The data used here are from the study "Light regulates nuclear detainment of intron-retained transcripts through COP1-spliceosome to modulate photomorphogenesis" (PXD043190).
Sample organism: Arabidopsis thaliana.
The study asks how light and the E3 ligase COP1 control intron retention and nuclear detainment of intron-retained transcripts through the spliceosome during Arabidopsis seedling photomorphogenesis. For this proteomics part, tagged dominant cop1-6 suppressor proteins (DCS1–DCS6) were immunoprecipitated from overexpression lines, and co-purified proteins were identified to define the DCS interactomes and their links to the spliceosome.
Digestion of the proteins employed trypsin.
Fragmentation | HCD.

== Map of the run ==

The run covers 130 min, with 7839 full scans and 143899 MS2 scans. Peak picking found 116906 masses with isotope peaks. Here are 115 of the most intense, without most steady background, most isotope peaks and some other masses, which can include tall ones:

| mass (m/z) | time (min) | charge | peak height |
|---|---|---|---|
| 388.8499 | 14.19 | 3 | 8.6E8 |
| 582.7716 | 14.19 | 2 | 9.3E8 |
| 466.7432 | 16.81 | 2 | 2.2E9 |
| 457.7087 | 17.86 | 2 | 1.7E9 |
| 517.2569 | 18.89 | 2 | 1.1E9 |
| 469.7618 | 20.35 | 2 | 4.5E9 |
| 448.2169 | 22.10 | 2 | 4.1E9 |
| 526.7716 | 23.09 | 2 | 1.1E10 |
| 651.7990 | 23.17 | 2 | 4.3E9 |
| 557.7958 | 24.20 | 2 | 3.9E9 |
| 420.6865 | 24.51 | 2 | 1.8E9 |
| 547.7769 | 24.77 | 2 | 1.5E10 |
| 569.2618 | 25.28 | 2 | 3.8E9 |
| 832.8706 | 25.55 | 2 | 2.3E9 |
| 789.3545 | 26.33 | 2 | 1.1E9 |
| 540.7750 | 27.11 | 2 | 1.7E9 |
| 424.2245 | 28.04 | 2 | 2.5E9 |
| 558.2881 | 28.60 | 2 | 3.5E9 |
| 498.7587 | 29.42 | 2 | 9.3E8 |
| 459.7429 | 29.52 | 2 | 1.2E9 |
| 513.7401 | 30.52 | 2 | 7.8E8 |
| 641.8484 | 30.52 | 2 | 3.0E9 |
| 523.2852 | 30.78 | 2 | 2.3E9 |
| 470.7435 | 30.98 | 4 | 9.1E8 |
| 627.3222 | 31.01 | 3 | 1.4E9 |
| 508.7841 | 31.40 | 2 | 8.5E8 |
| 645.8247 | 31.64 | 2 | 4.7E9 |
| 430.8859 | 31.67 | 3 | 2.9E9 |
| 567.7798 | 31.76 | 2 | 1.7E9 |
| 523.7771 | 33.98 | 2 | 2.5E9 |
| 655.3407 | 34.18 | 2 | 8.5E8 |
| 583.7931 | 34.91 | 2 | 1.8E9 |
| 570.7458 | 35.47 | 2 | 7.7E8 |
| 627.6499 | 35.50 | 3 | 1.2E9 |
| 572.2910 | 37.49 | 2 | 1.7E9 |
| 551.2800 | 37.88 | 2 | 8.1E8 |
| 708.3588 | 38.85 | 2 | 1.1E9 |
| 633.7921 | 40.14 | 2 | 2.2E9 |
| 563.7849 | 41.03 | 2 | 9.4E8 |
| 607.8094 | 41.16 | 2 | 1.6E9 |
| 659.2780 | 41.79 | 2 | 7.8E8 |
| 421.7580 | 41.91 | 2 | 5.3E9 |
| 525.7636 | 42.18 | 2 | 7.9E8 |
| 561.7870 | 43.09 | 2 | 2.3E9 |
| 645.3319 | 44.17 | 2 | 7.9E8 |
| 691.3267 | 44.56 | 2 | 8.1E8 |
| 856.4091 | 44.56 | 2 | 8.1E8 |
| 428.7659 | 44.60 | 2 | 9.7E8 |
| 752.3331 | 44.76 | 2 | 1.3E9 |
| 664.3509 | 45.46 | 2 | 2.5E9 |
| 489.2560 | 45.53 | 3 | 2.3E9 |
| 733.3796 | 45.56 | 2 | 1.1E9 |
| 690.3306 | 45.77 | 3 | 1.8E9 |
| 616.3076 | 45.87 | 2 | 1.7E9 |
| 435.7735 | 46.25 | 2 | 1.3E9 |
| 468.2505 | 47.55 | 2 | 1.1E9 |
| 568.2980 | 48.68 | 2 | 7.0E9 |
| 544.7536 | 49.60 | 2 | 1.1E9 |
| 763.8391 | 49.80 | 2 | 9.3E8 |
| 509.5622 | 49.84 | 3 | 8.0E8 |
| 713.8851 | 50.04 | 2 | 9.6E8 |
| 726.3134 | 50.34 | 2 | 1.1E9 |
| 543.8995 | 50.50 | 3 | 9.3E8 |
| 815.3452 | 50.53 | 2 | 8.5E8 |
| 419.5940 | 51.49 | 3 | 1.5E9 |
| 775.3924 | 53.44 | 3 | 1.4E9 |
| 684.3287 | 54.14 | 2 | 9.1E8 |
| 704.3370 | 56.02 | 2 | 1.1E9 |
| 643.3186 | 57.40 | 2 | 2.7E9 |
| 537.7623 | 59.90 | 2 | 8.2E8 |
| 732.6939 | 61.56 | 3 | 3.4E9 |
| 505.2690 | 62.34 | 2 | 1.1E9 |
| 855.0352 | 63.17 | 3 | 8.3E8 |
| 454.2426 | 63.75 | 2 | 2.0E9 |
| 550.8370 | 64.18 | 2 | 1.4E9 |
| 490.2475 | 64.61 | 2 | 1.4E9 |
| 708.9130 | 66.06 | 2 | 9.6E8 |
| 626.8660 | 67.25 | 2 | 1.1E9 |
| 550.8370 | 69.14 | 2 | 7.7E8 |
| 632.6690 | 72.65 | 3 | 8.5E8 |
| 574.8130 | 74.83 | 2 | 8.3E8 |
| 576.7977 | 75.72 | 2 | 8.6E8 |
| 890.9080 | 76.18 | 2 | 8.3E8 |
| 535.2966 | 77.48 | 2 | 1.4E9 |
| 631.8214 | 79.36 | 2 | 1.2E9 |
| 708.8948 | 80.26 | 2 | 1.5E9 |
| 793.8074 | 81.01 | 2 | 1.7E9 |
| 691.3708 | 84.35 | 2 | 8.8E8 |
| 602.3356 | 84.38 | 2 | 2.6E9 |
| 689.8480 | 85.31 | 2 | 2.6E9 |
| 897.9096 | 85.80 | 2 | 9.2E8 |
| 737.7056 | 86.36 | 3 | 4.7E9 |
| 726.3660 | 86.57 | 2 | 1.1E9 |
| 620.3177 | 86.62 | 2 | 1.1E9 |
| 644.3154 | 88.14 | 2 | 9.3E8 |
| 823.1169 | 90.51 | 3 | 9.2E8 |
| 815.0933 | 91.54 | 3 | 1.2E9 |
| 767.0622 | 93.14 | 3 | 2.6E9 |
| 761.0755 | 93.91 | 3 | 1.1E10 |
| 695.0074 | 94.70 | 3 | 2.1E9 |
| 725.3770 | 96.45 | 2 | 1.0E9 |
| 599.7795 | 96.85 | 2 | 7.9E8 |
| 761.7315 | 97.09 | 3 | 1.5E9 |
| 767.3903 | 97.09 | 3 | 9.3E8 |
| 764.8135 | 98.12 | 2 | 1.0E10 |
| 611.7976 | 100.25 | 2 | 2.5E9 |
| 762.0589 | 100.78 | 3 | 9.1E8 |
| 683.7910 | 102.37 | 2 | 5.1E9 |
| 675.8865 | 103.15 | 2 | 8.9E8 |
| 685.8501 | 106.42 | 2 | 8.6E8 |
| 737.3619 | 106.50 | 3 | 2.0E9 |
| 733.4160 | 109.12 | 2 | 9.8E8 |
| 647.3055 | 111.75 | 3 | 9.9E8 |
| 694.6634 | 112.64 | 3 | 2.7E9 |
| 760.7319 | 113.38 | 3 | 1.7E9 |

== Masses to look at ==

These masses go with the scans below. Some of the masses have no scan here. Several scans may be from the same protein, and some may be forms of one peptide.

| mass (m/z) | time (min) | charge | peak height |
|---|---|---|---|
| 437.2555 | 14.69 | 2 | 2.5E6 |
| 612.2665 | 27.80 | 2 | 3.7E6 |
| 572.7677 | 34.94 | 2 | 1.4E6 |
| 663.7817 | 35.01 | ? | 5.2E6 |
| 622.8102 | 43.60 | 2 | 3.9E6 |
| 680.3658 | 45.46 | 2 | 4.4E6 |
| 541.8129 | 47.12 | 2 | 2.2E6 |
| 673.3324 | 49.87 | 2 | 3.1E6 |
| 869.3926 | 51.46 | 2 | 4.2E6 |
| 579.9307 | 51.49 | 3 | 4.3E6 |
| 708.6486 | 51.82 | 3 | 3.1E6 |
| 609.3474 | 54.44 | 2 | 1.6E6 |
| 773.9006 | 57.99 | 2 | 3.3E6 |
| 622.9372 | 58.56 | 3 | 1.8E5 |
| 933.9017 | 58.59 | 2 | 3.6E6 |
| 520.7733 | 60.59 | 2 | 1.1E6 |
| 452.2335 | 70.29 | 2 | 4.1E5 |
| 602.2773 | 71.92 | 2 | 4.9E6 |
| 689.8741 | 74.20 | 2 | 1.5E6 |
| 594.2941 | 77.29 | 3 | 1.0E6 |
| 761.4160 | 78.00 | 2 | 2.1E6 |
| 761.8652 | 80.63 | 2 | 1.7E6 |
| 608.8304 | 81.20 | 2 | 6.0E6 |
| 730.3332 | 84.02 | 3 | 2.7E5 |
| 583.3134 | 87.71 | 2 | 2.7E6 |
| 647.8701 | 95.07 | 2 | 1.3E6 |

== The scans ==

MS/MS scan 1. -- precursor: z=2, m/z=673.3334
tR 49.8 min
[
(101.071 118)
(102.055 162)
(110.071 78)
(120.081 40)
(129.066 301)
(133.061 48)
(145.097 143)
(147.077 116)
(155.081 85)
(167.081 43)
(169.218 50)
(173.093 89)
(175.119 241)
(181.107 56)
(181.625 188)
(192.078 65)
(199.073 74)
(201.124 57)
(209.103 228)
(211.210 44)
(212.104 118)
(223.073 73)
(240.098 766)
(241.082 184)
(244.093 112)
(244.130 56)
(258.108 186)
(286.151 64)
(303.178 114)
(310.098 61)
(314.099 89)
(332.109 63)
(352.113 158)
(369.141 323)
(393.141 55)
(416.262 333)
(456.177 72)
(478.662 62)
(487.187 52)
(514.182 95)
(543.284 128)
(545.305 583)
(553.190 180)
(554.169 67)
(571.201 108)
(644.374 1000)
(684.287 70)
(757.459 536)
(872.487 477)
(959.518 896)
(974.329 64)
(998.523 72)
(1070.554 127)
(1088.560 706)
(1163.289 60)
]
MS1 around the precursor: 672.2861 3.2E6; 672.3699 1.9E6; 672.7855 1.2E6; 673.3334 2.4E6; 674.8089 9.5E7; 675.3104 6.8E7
Assignments: 175.12 is y1 +R; 303.18 is y2 +Q; 416.26 is y3 +L; 545.31 is y4 +E; 644.37 is y5 +V; 757.46 is y6 +I; 872.49 is y7 +D; 959.52 is y8 +S; 1088.56 is y9 +E; 258.11 is b2 +EQ; 286.15 is y2-NH3; 1070.55 is y9-H2O; 240.10 is b2-H2O; 241.08 is b2-NH3; 369.14 is b3-H2O; 456.18 is b4-H2O; 571.20 is b5-H2O; 684.29 is b6-H2O; 102.06 is a1; 314.10 is int. ESD-H2O; 332.11 is int. ESD; 101.07 is immonium Q
Sequence: EQESDIVELQR [99%]

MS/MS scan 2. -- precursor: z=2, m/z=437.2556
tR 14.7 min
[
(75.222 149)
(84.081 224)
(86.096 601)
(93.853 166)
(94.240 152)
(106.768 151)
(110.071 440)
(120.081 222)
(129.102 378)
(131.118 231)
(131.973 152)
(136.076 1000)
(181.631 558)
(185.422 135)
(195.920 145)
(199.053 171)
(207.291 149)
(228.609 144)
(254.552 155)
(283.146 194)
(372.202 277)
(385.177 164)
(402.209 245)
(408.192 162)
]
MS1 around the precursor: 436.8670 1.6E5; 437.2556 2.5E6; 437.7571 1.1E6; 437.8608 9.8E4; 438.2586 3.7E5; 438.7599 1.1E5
Assignments: no ion series assigned
Sequence: no reliable match

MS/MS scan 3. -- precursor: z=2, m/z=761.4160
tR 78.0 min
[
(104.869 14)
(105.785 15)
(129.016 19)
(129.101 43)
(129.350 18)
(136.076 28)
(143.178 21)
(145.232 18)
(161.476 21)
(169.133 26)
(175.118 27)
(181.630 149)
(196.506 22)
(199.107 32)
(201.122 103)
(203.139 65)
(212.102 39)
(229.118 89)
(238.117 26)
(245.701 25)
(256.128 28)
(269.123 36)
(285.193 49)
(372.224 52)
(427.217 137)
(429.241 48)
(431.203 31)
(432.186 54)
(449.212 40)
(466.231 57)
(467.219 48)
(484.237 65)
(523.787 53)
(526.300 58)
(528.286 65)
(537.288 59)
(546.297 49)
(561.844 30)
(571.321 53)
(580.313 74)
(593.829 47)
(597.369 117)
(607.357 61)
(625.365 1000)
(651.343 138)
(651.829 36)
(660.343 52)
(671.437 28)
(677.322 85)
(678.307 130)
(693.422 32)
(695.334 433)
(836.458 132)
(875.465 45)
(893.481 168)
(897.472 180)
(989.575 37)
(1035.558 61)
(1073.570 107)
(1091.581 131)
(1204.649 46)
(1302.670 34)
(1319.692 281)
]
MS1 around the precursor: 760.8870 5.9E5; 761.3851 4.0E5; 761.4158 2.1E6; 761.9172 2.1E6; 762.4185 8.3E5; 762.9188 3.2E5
Assignments: 203.14 is y2 +IA; 897.47 is y9; 285.19 is b3 +KGV; 372.22 is b4 +S; 429.24 is b5 +G; 526.30 is b6 +P; 625.37 is b7 +V; 836.46 is b9 +PN; 893.48 is b10 +G; 1091.58 is b12 +PT; 546.30 is b12++; 1204.65 is b13 +L; 1319.69 is b14 +D; 660.34 is b14++; 607.36 is b7-H2O; 875.47 is b10-H2O; 1073.57 is b12-H2O; 537.29 is b12-H2O++; 593.83 is b13-H2O++; 1302.67 is b14-NH3; 651.34 is b14-H2O++; 651.83 is b14-NH3++; 597.37 is a7; 199.11 is int. PT; 201.12 is int. LD-CO; 212.10 is int. PN; 229.12 is int. LD; 238.12 is int. GPT-H2O; 256.13 is int. GPT; 269.12 is int. PNG; 427.22 is int. PTLD
Sequence: KGVSGPVPNGPTLDIA [99%]

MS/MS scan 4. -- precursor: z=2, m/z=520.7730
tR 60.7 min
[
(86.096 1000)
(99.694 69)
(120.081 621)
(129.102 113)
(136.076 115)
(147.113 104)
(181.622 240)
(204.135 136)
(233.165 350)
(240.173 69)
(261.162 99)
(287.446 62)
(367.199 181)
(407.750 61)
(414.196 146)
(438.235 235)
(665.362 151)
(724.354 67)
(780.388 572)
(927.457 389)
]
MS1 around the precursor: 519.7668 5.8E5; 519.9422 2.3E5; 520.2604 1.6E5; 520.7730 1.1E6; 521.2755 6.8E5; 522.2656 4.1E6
Assignments: 147.11 is y1 +K; 204.14 is y2 +G; 367.20 is y3 +Y; 438.24 is y4 +A; 665.36 is y6 +NI; 780.39 is y7 +D; 927.46 is y8 +F; 261.16 is b2 +IF; 129.10 is y1-H2O; 233.17 is a2; 414.20 is int. DNIA; 86.10 is immonium L/I; 120.08 is immonium F; 136.08 is immonium Y
Sequence: IFDNIAYGK [99%]

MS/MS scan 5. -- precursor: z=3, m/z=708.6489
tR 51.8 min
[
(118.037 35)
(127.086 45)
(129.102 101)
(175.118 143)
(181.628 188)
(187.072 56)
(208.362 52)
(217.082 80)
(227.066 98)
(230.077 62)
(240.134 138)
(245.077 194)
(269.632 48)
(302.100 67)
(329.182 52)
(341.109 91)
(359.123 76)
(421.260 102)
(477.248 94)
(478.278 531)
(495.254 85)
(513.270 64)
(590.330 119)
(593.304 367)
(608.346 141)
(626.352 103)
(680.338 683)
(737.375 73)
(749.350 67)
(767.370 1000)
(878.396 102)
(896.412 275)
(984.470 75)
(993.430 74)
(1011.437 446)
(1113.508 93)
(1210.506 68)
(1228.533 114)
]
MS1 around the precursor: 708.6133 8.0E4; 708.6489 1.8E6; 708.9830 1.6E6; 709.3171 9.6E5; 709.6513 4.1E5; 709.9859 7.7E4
Assignments: 175.12 is y1 +R; 421.26 is y3 +FV; 478.28 is y4 +G; 593.30 is y5 +D; 680.34 is y6 +S; 767.37 is y7 +S; 896.41 is y8 +E; 1011.44 is y9 +D; 513.27 is b5; 626.35 is b6 +L; 984.47 is b10; 1113.51 is b11 +E; 1228.53 is b12 +D; 749.35 is y7-H2O; 878.40 is y8-H2O; 993.43 is y9-H2O; 240.13 is b2-H2O; 495.25 is b5-H2O; 608.35 is b6-H2O; 187.07 is int. GE; 217.08 is int. ES; 227.07 is int. ED-H2O; 230.08 is int. DGG; 245.08 is int. ED; 302.10 is int. EDG; 359.12 is int. EDGG
Sequence: EKGPTLEDGGEDESSDGFVR [99%]

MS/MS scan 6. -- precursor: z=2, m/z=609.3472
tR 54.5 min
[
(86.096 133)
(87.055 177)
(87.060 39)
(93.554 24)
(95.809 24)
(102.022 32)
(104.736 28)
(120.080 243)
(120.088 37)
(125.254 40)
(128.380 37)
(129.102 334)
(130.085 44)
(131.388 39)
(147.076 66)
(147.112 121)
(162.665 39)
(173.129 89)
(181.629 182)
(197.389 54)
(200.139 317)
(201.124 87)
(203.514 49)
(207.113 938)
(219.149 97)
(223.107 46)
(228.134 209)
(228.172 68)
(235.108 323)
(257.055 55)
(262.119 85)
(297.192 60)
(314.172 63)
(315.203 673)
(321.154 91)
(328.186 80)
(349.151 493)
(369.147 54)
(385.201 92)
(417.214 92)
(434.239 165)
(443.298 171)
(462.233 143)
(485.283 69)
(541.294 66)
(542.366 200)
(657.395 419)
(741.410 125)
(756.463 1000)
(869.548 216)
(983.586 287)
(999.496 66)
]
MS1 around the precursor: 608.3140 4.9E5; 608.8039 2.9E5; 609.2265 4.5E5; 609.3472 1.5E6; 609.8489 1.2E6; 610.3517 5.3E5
Assignments: 147.11 is y1 +K; 315.20 is y3 +PA; 443.30 is y4 +K; 542.37 is y5 +V; 657.40 is y6 +D; 756.46 is y7 +V; 869.55 is y8 +I; 983.59 is y9 +N; 235.11 is b2 +SF; 349.15 is b3 +N; 462.23 is b4 +I; 129.10 is y1-H2O; 130.09 is y1-NH3; 200.14 is y2-H2O; 201.12 is y2-NH3; 297.19 is y3-H2O; 207.11 is a2; 321.15 is a3; 434.24 is a4; 228.13 is int. NI; 228.17 is int. VK; 262.12 is int. FN; 314.17 is int. VDV; 328.19 is int. IVD; 86.10 is immonium L/I; 87.06 is immonium N; 120.08 is immonium F
Sequence: SFNIVDVKPAK [99%]

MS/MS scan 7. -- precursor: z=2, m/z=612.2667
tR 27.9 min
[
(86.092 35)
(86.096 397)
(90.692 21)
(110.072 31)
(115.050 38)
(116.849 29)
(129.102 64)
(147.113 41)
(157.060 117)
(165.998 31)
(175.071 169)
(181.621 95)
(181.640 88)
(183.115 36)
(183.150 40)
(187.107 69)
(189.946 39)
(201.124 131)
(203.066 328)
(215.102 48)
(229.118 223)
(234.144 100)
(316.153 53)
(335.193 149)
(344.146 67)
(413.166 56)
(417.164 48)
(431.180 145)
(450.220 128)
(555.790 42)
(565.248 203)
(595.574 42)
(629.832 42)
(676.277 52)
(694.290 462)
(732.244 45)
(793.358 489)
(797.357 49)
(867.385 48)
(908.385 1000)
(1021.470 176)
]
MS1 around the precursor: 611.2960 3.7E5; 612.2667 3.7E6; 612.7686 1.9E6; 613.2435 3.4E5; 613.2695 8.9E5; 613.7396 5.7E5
Assignments: 147.11 is y1 +K; 234.14 is y2 +S; 335.19 is y3 +T; 450.22 is y4 +D; 565.25 is y5 +D; 694.29 is y6 +E; 793.36 is y7 +V; 908.39 is y8 +D; 1021.47 is y9 +I; 203.07 is b2 +SD; 316.15 is b3 +I; 431.18 is b4 +D; 129.10 is y1-H2O; 676.28 is y6-H2O; 413.17 is b4-H2O; 175.07 is a2; 187.11 is int. DV-CO; 201.12 is int. DI-CO; 215.10 is int. DV; 229.12 is int. DI; 344.15 is int. DID; 86.10 is immonium L/I
Sequence: SDIDVEDDTSK [99%]

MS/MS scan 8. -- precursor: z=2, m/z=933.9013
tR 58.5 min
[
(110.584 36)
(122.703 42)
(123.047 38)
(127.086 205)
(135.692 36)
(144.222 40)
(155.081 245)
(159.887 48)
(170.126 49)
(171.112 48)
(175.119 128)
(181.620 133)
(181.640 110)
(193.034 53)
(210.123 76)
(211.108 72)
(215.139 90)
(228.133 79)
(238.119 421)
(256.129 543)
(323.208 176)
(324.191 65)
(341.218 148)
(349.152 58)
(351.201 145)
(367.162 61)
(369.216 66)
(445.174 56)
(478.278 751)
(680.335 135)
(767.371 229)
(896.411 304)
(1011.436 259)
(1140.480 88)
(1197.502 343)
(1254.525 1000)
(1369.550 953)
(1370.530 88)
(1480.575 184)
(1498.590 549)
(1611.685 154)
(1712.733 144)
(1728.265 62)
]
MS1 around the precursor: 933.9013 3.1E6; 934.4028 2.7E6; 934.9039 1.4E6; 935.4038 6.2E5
Relative to scan 5, this peptide measures about 257.14 Da lighter. The peaks in common include scan 5's y1, y4, y6, y7, y8 and y9. Shifted by that mass: scan 5's b5 to 256.13 (b3 here), b6 to 369.22 (b4 here).
Assignments: 175.12 is y1 +R; 478.28 is y4 +GFV; 680.34 is y6 +SD; 767.37 is y7 +S; 896.41 is y8 +E; 1011.44 is y9 +D; 1140.48 is y10 +E; 1197.50 is y11 +G; 1254.53 is y12 +G; 1369.55 is y13 +D; 1498.59 is y14 +E; 1611.69 is y15 +L; 1712.73 is y16 +T; 155.08 is b2 +GP; 256.13 is b3 +T; 369.22 is b4 +L; 1480.58 is y14-H2O; 238.12 is b3-H2O; 351.20 is b4-H2O; 127.09 is a2; 228.13 is a3; 341.22 is a4; 215.14 is int. TL
Sequence: GPTLEDGGEDESSDGFVR [99%]

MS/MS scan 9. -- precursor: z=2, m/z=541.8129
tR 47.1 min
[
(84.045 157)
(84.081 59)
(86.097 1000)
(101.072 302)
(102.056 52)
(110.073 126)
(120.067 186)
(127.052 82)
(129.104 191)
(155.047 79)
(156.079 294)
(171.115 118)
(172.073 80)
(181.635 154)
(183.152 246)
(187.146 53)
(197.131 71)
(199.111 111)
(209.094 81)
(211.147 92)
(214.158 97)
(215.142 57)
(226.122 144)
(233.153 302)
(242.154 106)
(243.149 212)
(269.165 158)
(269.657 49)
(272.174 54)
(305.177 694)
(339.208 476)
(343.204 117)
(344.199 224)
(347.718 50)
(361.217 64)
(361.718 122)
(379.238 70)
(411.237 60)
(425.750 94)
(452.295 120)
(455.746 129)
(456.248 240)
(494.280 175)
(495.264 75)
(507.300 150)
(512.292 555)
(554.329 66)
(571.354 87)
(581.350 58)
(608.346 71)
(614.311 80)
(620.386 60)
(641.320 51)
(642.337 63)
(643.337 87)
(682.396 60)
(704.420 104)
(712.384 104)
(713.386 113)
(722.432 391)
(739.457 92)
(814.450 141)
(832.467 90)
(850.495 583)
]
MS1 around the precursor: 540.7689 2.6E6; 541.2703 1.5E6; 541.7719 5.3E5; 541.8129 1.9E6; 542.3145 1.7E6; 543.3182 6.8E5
Assignments: 120.07 is y1 +T; 233.15 is y2 +I; 361.22 is y3 +Q; 571.35 is y5 +PI; 243.15 is b2 +NK; 344.20 is b3 +T; 512.29 is b5 +PA; 305.18 is b6++ +P; 722.43 is b7 +I; 361.72 is b7++; 850.50 is b8 +Q; 425.75 is b8++; 102.06 is y1-H2O; 215.14 is y2-H2O; 343.20 is y3-H2O; 554.33 is y5-NH3; 226.12 is b2-NH3; 494.28 is b5-H2O; 495.26 is b5-NH3; 704.42 is b7-H2O; 171.12 is int. TP-CO; 183.15 is int. PI-CO; 199.11 is int. TP; 211.15 is int. PI; 214.16 is int. IQ-CO; 242.15 is int. IQ; 339.21 is int. PIQ; 379.24 is int. PAPI; 452.30 is int. PIQI; 507.30 is int. PAPIQ; 620.39 is int. PAPIQI; 84.05 is immonium Q-NH3; 84.08 is immonium K-NH3; 86.10 is immonium L/I; 101.07 is immonium Q
Sequence: NKTPAPIQIT [99%]

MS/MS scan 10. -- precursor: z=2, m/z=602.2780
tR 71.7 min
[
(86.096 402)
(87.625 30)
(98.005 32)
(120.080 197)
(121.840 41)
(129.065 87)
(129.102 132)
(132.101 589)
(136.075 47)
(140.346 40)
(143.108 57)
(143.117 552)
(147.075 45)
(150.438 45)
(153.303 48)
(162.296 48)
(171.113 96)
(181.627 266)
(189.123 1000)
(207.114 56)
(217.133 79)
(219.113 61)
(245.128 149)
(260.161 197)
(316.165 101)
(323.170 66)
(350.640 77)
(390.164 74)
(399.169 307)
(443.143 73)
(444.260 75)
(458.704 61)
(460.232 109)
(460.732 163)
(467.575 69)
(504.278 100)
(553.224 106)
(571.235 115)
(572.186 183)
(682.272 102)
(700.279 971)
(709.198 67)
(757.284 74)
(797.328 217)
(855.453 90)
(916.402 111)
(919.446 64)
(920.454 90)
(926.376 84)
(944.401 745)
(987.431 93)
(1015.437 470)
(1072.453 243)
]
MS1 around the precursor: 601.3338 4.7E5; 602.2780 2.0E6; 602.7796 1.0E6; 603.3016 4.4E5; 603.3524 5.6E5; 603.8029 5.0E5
Assignments: 132.10 is y1 +L; 189.12 is y2 +G; 260.16 is y3 +A; 504.28 is y5 +PF; 571.24 is b5; 700.28 is b6 +E; 350.64 is b6++; 797.33 is b7 +P; 399.17 is b7++; 944.40 is b8 +F; 1015.44 is b9 +A; 1072.45 is b10 +G; 171.11 is y2-H2O; 323.17 is b3-H2O; 553.22 is b5-H2O; 682.27 is b6-H2O; 390.16 is b7-H2O++; 926.38 is b8-H2O; 916.40 is a8; 129.07 is int. AG; 217.13 is int. PF-CO; 219.11 is int. FA; 245.13 is int. PF; 316.17 is int. PFA; 443.14 is int. PDDD; 572.19 is int. PDDDE; 86.10 is immonium L/I; 120.08 is immonium F
Sequence: KPDDDEPFAGL [99%]

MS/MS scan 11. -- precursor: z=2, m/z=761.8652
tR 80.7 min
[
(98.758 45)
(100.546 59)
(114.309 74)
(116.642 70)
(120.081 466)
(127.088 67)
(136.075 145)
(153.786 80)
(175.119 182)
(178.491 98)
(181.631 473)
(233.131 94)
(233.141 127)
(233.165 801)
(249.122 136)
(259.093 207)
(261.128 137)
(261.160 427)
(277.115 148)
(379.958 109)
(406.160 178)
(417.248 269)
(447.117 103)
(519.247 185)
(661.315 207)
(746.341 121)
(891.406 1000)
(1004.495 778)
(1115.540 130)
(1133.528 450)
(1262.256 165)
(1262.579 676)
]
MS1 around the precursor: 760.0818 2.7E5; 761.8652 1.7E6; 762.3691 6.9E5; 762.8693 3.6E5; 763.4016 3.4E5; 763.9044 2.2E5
Assignments: 175.12 is y1 +R; 417.25 is y3 +IE; 661.32 is y5 +ED; 891.41 is y7 +ET; 1004.50 is y8 +I; 1133.53 is y9 +E; 1262.58 is y10 +E; 261.16 is b2 +LF; 519.25 is b4 +EE; 1115.54 is y9-H2O; 233.17 is a2; 259.09 is int. EE; 406.16 is int. FEE; 120.08 is immonium F
Sequence: LFEEIETEDIER [99%]

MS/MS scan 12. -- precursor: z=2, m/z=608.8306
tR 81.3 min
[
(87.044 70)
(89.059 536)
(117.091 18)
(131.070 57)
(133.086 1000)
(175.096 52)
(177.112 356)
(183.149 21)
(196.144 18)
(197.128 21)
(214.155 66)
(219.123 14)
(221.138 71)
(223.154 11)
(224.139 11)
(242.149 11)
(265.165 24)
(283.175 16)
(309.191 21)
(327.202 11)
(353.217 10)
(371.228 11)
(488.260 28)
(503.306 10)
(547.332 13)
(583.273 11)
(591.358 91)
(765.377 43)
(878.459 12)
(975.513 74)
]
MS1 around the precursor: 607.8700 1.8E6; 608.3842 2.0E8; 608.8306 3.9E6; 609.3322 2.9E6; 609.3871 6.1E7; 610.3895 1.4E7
Assignments: 765.38 is y7; 878.46 is y8 +I; 975.51 is y9 +P; 488.26 is y9++; 242.15 is b2 +QI; 224.14 is b2-H2O; 214.16 is a2
Sequence: QIPIGAEDVFK [80%]

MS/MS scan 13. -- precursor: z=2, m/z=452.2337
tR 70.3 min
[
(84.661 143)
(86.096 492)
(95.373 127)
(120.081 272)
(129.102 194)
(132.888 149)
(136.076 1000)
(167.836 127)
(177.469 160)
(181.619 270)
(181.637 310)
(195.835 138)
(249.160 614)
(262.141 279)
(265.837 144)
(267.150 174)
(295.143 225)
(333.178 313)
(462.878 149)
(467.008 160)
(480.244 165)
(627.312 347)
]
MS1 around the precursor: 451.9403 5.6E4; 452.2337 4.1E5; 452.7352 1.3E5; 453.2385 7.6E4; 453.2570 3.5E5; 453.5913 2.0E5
Assignments: 262.14 is y2 +DK; 333.18 is y3 +A; 480.24 is y4 +F; 627.31 is y5 +F; 129.10 is y1-H2O; 249.16 is a2; 267.15 is int. FF-CO; 295.14 is int. FF; 86.10 is immonium L/I; 120.08 is immonium F; 136.08 is immonium Y
Sequence: YIFFADK [98%]

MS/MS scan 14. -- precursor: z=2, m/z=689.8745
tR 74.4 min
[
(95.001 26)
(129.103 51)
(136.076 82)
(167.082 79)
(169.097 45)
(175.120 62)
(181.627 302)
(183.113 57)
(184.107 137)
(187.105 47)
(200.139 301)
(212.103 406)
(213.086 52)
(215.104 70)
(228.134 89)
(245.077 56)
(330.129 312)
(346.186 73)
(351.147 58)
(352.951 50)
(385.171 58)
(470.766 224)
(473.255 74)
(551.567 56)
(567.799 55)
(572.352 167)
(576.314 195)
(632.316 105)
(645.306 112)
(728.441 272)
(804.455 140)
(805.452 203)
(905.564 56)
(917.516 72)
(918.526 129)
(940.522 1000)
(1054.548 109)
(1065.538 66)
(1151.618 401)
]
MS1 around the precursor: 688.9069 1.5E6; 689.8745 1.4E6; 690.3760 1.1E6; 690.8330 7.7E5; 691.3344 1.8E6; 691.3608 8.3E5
Assignments: 175.12 is y1 +R; 346.19 is y3 +NG; 572.35 is y5 +LI; 728.44 is y7 +GV; 940.52 is y9 +PD; 470.77 is y9++; 1151.62 is y11 +PN; 576.31 is y11++; 228.13 is b2 +NL; 567.80 is y11-NH3++; 200.14 is a2; 184.11 is int. PN-CO; 212.10 is int. PN; 213.09 is int. PD
Sequence: NLPNPDGVLINGR [99%]

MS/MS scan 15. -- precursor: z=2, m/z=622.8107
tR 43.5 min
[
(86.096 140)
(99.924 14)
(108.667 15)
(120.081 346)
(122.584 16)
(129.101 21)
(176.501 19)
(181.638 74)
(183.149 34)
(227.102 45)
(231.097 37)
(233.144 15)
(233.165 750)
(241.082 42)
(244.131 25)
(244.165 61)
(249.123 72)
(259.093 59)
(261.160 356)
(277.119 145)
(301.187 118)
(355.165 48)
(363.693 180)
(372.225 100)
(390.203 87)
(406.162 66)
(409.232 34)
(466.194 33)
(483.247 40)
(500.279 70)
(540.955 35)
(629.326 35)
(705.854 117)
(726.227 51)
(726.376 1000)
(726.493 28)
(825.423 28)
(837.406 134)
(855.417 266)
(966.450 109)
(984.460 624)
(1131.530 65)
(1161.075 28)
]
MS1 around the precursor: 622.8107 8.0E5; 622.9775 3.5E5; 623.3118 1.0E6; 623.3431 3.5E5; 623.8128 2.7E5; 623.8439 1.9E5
Assignments: 244.17 is y2 +PK; 301.19 is y3 +G; 372.23 is y4 +A; 500.28 is y5 +Q; 629.33 is y6 +E; 726.38 is y7 +P; 363.69 is y7++; 855.42 is y8 +E; 984.46 is y9 +E; 1131.53 is y10 +F; 261.16 is b2 +LF; 390.20 is b3 +E; 129.10 is y1-H2O; 837.41 is y8-H2O; 966.45 is y9-H2O; 233.17 is a2; 227.10 is int. EP; 231.10 is int. EE-CO; 241.08 is int. EE-H2O; 249.12 is int. FE-CO; 259.09 is int. EE; 277.12 is int. FE; 406.16 is int. FEE; 86.10 is immonium L/I; 120.08 is immonium F
Sequence: LFEEPEQAGPK [99%]

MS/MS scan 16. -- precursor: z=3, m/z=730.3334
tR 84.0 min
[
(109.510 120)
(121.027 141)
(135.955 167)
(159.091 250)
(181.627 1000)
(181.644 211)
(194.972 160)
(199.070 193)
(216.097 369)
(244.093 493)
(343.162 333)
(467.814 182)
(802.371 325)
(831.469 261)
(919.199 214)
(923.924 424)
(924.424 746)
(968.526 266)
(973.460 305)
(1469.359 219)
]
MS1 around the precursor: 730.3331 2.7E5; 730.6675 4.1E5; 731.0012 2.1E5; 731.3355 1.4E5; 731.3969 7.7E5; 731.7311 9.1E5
Assignments: 831.47 is y8; 968.53 is y9 +H; 802.37 is y14++; 923.92 is y16++ +GW; 973.46 is y17++ +V; 244.09 is b2 +NE; 343.16 is b3 +V; 216.10 is a2; 159.09 is immonium W; 924.42 is y16++ iso1
Sequence: NEVGWFDEDEHNSSLIAAR [90%]

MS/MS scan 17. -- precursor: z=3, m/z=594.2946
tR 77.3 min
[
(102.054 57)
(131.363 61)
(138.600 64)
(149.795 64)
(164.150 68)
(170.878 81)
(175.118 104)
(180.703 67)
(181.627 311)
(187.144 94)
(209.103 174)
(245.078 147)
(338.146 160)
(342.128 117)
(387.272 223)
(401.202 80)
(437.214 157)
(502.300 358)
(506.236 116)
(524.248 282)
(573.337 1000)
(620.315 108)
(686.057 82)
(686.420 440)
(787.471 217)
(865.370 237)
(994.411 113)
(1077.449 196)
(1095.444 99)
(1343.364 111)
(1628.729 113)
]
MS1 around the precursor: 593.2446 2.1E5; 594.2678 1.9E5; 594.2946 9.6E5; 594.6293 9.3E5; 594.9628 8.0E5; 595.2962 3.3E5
Assignments: 175.12 is y1 +R; 387.27 is y3 +VL; 502.30 is y4 +D; 573.34 is y5 +A; 686.42 is y6 +I; 787.47 is y7 +T; 209.10 is b2 +AH; 338.15 is b3 +E; 437.21 is b4 +V; 524.25 is b5 +S; 865.37 is b8 +PED; 994.41 is b9 +E; 620.32 is y11-H2O++; 506.24 is b5-H2O; 1077.45 is b10-H2O; 245.08 is int. ED; 342.13 is int. PED; 401.20 is int. TIAD; 102.05 is immonium E
Sequence: AHEVSPEDETIADVLR [99%]

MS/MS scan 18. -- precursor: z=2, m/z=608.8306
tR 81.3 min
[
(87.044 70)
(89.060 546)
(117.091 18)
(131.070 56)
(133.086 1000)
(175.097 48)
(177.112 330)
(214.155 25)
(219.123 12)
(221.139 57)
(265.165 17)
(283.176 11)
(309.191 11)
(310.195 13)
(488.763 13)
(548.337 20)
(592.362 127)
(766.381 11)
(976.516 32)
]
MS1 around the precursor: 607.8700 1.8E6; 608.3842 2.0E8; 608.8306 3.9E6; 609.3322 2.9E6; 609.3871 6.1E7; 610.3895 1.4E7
Assignments: 214.16 is a2
Sequence: QIPIGAEDVFK [45%]

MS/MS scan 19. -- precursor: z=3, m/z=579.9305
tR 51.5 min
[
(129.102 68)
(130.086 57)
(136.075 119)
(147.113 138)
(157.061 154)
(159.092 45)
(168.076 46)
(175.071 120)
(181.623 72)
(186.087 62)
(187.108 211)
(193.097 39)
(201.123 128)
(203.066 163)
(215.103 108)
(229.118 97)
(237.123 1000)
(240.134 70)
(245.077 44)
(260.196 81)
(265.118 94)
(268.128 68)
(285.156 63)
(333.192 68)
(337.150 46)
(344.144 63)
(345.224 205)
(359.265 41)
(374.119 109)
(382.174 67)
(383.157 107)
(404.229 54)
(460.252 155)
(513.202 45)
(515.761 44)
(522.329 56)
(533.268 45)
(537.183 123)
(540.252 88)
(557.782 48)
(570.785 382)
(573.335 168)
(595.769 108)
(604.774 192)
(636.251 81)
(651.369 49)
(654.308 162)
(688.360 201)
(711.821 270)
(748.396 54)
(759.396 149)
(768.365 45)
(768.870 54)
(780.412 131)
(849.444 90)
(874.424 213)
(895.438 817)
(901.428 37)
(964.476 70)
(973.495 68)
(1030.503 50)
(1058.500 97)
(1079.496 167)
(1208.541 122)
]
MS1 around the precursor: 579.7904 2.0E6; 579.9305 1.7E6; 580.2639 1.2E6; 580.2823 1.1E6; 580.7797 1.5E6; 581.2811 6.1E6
Against scan 7, this peptide measures about 514.25 Da heavier. The peaks in common include that scan's b2 and y1. Moved by the same mass: scan 7's y2 to 748.40 (y6 here), y3 to 849.44 (y7 here), y4 to 964.48 (y8 here), y5 to 1079.50 (y9 here), y6 to 1208.54 (y10 here).
Assignments: 147.11 is y1 +K; 333.19 is y2 +W; 404.23 is y3 +A; 533.27 is y4 +E; 748.40 is y6 +SK; 849.44 is y7 +T; 964.48 is y8 +D; 1079.50 is y9 +D; 540.25 is y9++; 1208.54 is y10 +E; 604.77 is y10++; 654.31 is y11++ +V; 711.82 is y12++ +D; 768.37 is y13++ +I; 203.07 is b2 +SD; 129.10 is y1-H2O; 130.09 is y1-NH3; 595.77 is y10-H2O++; 175.07 is a2; 344.14 is int. DID; 159.09 is immonium W; 768.87 is y13++ iso1
Sequence: SDIDVEDDTSKEAWK [99%]

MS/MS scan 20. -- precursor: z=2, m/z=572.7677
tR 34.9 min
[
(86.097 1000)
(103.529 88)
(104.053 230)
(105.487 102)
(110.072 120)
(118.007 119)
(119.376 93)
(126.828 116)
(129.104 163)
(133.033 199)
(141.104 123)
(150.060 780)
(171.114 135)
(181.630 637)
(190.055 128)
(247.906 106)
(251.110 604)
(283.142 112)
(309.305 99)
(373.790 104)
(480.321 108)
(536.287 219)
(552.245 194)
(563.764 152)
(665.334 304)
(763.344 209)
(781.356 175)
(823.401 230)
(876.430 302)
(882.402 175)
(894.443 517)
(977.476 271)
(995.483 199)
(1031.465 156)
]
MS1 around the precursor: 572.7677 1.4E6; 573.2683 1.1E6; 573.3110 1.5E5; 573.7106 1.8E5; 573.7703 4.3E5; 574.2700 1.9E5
Assignments: 150.06 is y1 +M; 251.11 is y2 +T; 1031.47 is y10; 171.11 is b2 +IG; 536.29 is b5 +EVH; 665.33 is b6 +E; 823.40 is b8 +GT; 894.44 is b9 +A; 995.48 is b10 +T; 876.43 is b9-H2O; 977.48 is b10-H2O; 563.76 is p-H2O++; 86.10 is immonium L/I; 104.05 is immonium M; 110.07 is immonium H
Sequence: IGEVHEGTATM [99%]

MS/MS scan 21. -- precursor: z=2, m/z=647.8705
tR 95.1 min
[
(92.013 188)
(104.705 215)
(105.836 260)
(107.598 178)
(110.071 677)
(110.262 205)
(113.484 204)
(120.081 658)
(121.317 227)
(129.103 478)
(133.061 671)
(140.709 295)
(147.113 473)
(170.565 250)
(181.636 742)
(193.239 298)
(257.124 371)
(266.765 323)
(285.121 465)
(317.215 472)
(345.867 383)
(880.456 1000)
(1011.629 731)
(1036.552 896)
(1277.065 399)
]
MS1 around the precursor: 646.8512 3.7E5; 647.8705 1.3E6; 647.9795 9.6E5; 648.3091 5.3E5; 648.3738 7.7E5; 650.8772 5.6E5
Assignments: no ion series assigned
Sequence: unassigned

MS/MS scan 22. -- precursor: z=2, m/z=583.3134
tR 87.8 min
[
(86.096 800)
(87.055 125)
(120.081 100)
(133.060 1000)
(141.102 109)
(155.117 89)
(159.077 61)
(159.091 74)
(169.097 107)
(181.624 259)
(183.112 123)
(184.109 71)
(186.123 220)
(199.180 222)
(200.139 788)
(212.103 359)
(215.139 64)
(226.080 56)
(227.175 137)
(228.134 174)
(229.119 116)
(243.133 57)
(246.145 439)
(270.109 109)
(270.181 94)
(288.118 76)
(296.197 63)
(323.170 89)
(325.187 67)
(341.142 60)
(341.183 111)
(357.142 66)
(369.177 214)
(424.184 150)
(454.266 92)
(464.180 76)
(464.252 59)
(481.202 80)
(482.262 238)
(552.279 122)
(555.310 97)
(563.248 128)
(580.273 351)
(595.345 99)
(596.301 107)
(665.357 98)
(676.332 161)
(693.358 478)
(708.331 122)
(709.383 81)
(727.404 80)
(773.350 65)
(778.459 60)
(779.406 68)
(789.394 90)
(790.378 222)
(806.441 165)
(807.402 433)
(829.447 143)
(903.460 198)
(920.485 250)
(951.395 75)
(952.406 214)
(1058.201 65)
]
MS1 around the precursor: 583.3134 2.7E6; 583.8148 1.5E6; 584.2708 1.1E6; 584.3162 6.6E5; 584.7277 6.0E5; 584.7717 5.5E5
Compared with scan 14, this peptide measures about 213.12 Da lighter. Shared peaks include that scan's b2. Moved by the same mass: scan 14's y3 to 133.06 (y1 here), y9 to 727.40 (y7 here).
Assignments: 133.06 is y1 +N; 246.15 is y2 +I; 727.40 is y7; 228.13 is b2 +NL; 325.19 is b3 +P; 708.33 is b7; 807.40 is b8 +V; 920.49 is b9 +L; 229.12 is y2-NH3; 709.38 is y7-H2O; 789.39 is b8-H2O; 790.38 is b8-NH3; 903.46 is b9-NH3; 87.06 is a1; 200.14 is a2; 779.41 is a8; 184.11 is int. PN-CO; 199.18 is int. LI-CO; 212.10 is int. PN; 227.18 is int. LI; 270.11 is int. PDG; 270.18 is int. GVL; 369.18 is int. PDGV; 424.18 is int. PNPD; 481.20 is int. PNPDG; 482.26 is int. PDGVL; 580.27 is int. PNPDGV; 595.35 is int. PDGVLI; 86.10 is immonium L/I
Sequence: NLPNPDGVLIN [99%]

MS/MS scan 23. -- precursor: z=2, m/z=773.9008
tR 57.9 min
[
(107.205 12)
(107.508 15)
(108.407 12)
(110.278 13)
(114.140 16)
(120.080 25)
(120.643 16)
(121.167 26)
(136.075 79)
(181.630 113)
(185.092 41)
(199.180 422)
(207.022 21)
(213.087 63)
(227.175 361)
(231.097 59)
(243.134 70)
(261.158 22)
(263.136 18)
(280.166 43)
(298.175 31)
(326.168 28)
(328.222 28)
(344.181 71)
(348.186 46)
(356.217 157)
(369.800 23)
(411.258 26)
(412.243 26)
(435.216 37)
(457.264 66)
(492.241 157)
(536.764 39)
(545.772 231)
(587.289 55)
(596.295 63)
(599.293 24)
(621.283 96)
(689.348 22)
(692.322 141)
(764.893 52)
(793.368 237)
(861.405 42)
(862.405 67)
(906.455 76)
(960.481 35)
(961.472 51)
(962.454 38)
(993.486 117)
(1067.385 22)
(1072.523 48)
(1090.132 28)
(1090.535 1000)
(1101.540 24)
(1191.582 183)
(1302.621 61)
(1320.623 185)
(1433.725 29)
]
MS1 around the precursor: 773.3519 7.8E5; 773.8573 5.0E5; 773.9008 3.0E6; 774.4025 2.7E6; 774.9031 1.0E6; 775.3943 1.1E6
Assignments: 261.16 is y3 +GGK; 348.19 is y4 +S; 435.22 is y5 +S; 492.24 is y6 +G; 621.28 is y7 +E; 692.32 is y8 +A; 793.37 is y9 +T; 906.46 is y10 +L; 993.49 is y11 +S; 1090.54 is y12 +P; 545.77 is y12++; 1191.58 is y13 +T; 596.30 is y13++; 1320.62 is y14 +E; 1433.73 is y15 +L; 227.18 is b2 +IL; 356.22 is b3 +E; 457.26 is b4 +T; 1072.52 is y12-H2O; 536.76 is y12-H2O++; 587.29 is y13-H2O++; 1302.62 is y14-H2O; 199.18 is a2; 328.22 is a3; 764.89 is p-H2O++; 185.09 is int. PS; 213.09 is int. ET-H2O; 231.10 is int. ET; 243.13 is int. LE; 280.17 is int. PSL-H2O; 298.18 is int. PSL; 326.17 is int. LET-H2O; 344.18 is int. LET
Sequence: ILETPSLTAEGSSGGK [99%]

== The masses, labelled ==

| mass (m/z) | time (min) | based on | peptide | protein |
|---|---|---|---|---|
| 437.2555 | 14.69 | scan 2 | unknown | - |
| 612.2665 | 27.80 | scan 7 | SDIDVEDDTSK | FAX3 |
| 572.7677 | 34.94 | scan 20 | IGEVHEGTATM | CPEFG |
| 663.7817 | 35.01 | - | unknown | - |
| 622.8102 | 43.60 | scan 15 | LFEEPEQAGPK | PP2AB1 |
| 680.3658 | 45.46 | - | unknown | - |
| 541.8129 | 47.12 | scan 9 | NKTPAPIQIT | Cell cycle control crn (Crooked neck) protein-like (Q8GTX9) |
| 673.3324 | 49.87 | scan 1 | EQESDIVELQR | CHUP1 |
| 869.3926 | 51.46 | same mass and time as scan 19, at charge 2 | SDIDVEDDTSKEAWK | FAX3 |
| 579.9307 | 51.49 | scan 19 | SDIDVEDDTSKEAWK | FAX3 |
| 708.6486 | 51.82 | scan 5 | EKGPTLEDGGEDESSDGFVR | FAX3 |
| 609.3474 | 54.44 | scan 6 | SFNIVDVKPAK | PP2AB1 |
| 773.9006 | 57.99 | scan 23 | ILETPSLTAEGSSGGK | RABC1 |
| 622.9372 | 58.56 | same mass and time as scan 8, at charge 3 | GPTLEDGGEDESSDGFVR | FAX3 |
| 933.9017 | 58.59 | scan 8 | GPTLEDGGEDESSDGFVR | FAX3 |
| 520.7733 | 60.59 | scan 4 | IFDNIAYGK | ABCB19 |
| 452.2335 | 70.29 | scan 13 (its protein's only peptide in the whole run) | YIFFADK | At1g60990 (rests on one peptide) |
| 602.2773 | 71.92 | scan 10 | KPDDDEPFAGL | CPEFG |
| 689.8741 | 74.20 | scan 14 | NLPNPDGVLINGR | SKS4 |
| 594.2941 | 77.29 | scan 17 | AHEVSPEDETIADVLR | OEP61 |
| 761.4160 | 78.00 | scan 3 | KGVSGPVPNGPTLDIA | SKS4 |
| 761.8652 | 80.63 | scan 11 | LFEEIETEDIER | Cell cycle control crn (Crooked neck) protein-like (Q8GTX9) |
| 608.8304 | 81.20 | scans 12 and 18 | QIPIGAEDVFK (uncertain) | CPEFG, if the peptide is right |
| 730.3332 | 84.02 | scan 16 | NEVGWFDEDEHNSSLIAAR | ABCB19 |
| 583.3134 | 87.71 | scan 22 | NLPNPDGVLIN | SKS4 |
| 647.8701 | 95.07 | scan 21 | unknown | - |

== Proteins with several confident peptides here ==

- Scans 3, 14 and 22: 3 peptides of At4g22010 (SKS4, O65449). These scans cover residues 183-195 and 297-312 of its 541 residues.
- Scans 4 and 16: 2 peptides of ABC transporter B family member 19 (ABCB19, Q9LJX0). These scans cover residues 774-792 and 1102-1110 of its 1252 residues.
- Scans 5, 7, 8 and 19: 4 peptides of Protein FATTY ACID EXPORT 3, chloroplastic (FAX3, Q9ZVH7). These scans cover residues 93-107 and 313-332 of its 335 residues.
- Scans 6 and 15: 2 peptides of Serine/threonine protein phosphatase 2A 55 kDa regulatory subunit B alpha isoform (PP2AB1, Q38821). These scans cover residues 268-278 and 325-335 of its 513 residues.
- Scans 9 and 11: 2 peptides of Cell cycle control crn (Crooked neck) protein-like (Q8GTX9). These scans cover residues 32-41 and 392-403 of its 705 residues.
- Scans 10 and 20: 2 peptides of Elongation factor G, chloroplastic (CPEFG, Q9SI75). These scans cover residues 126-136 and 389-399 of its 783 residues. Scans 12 and 18 may belong here too.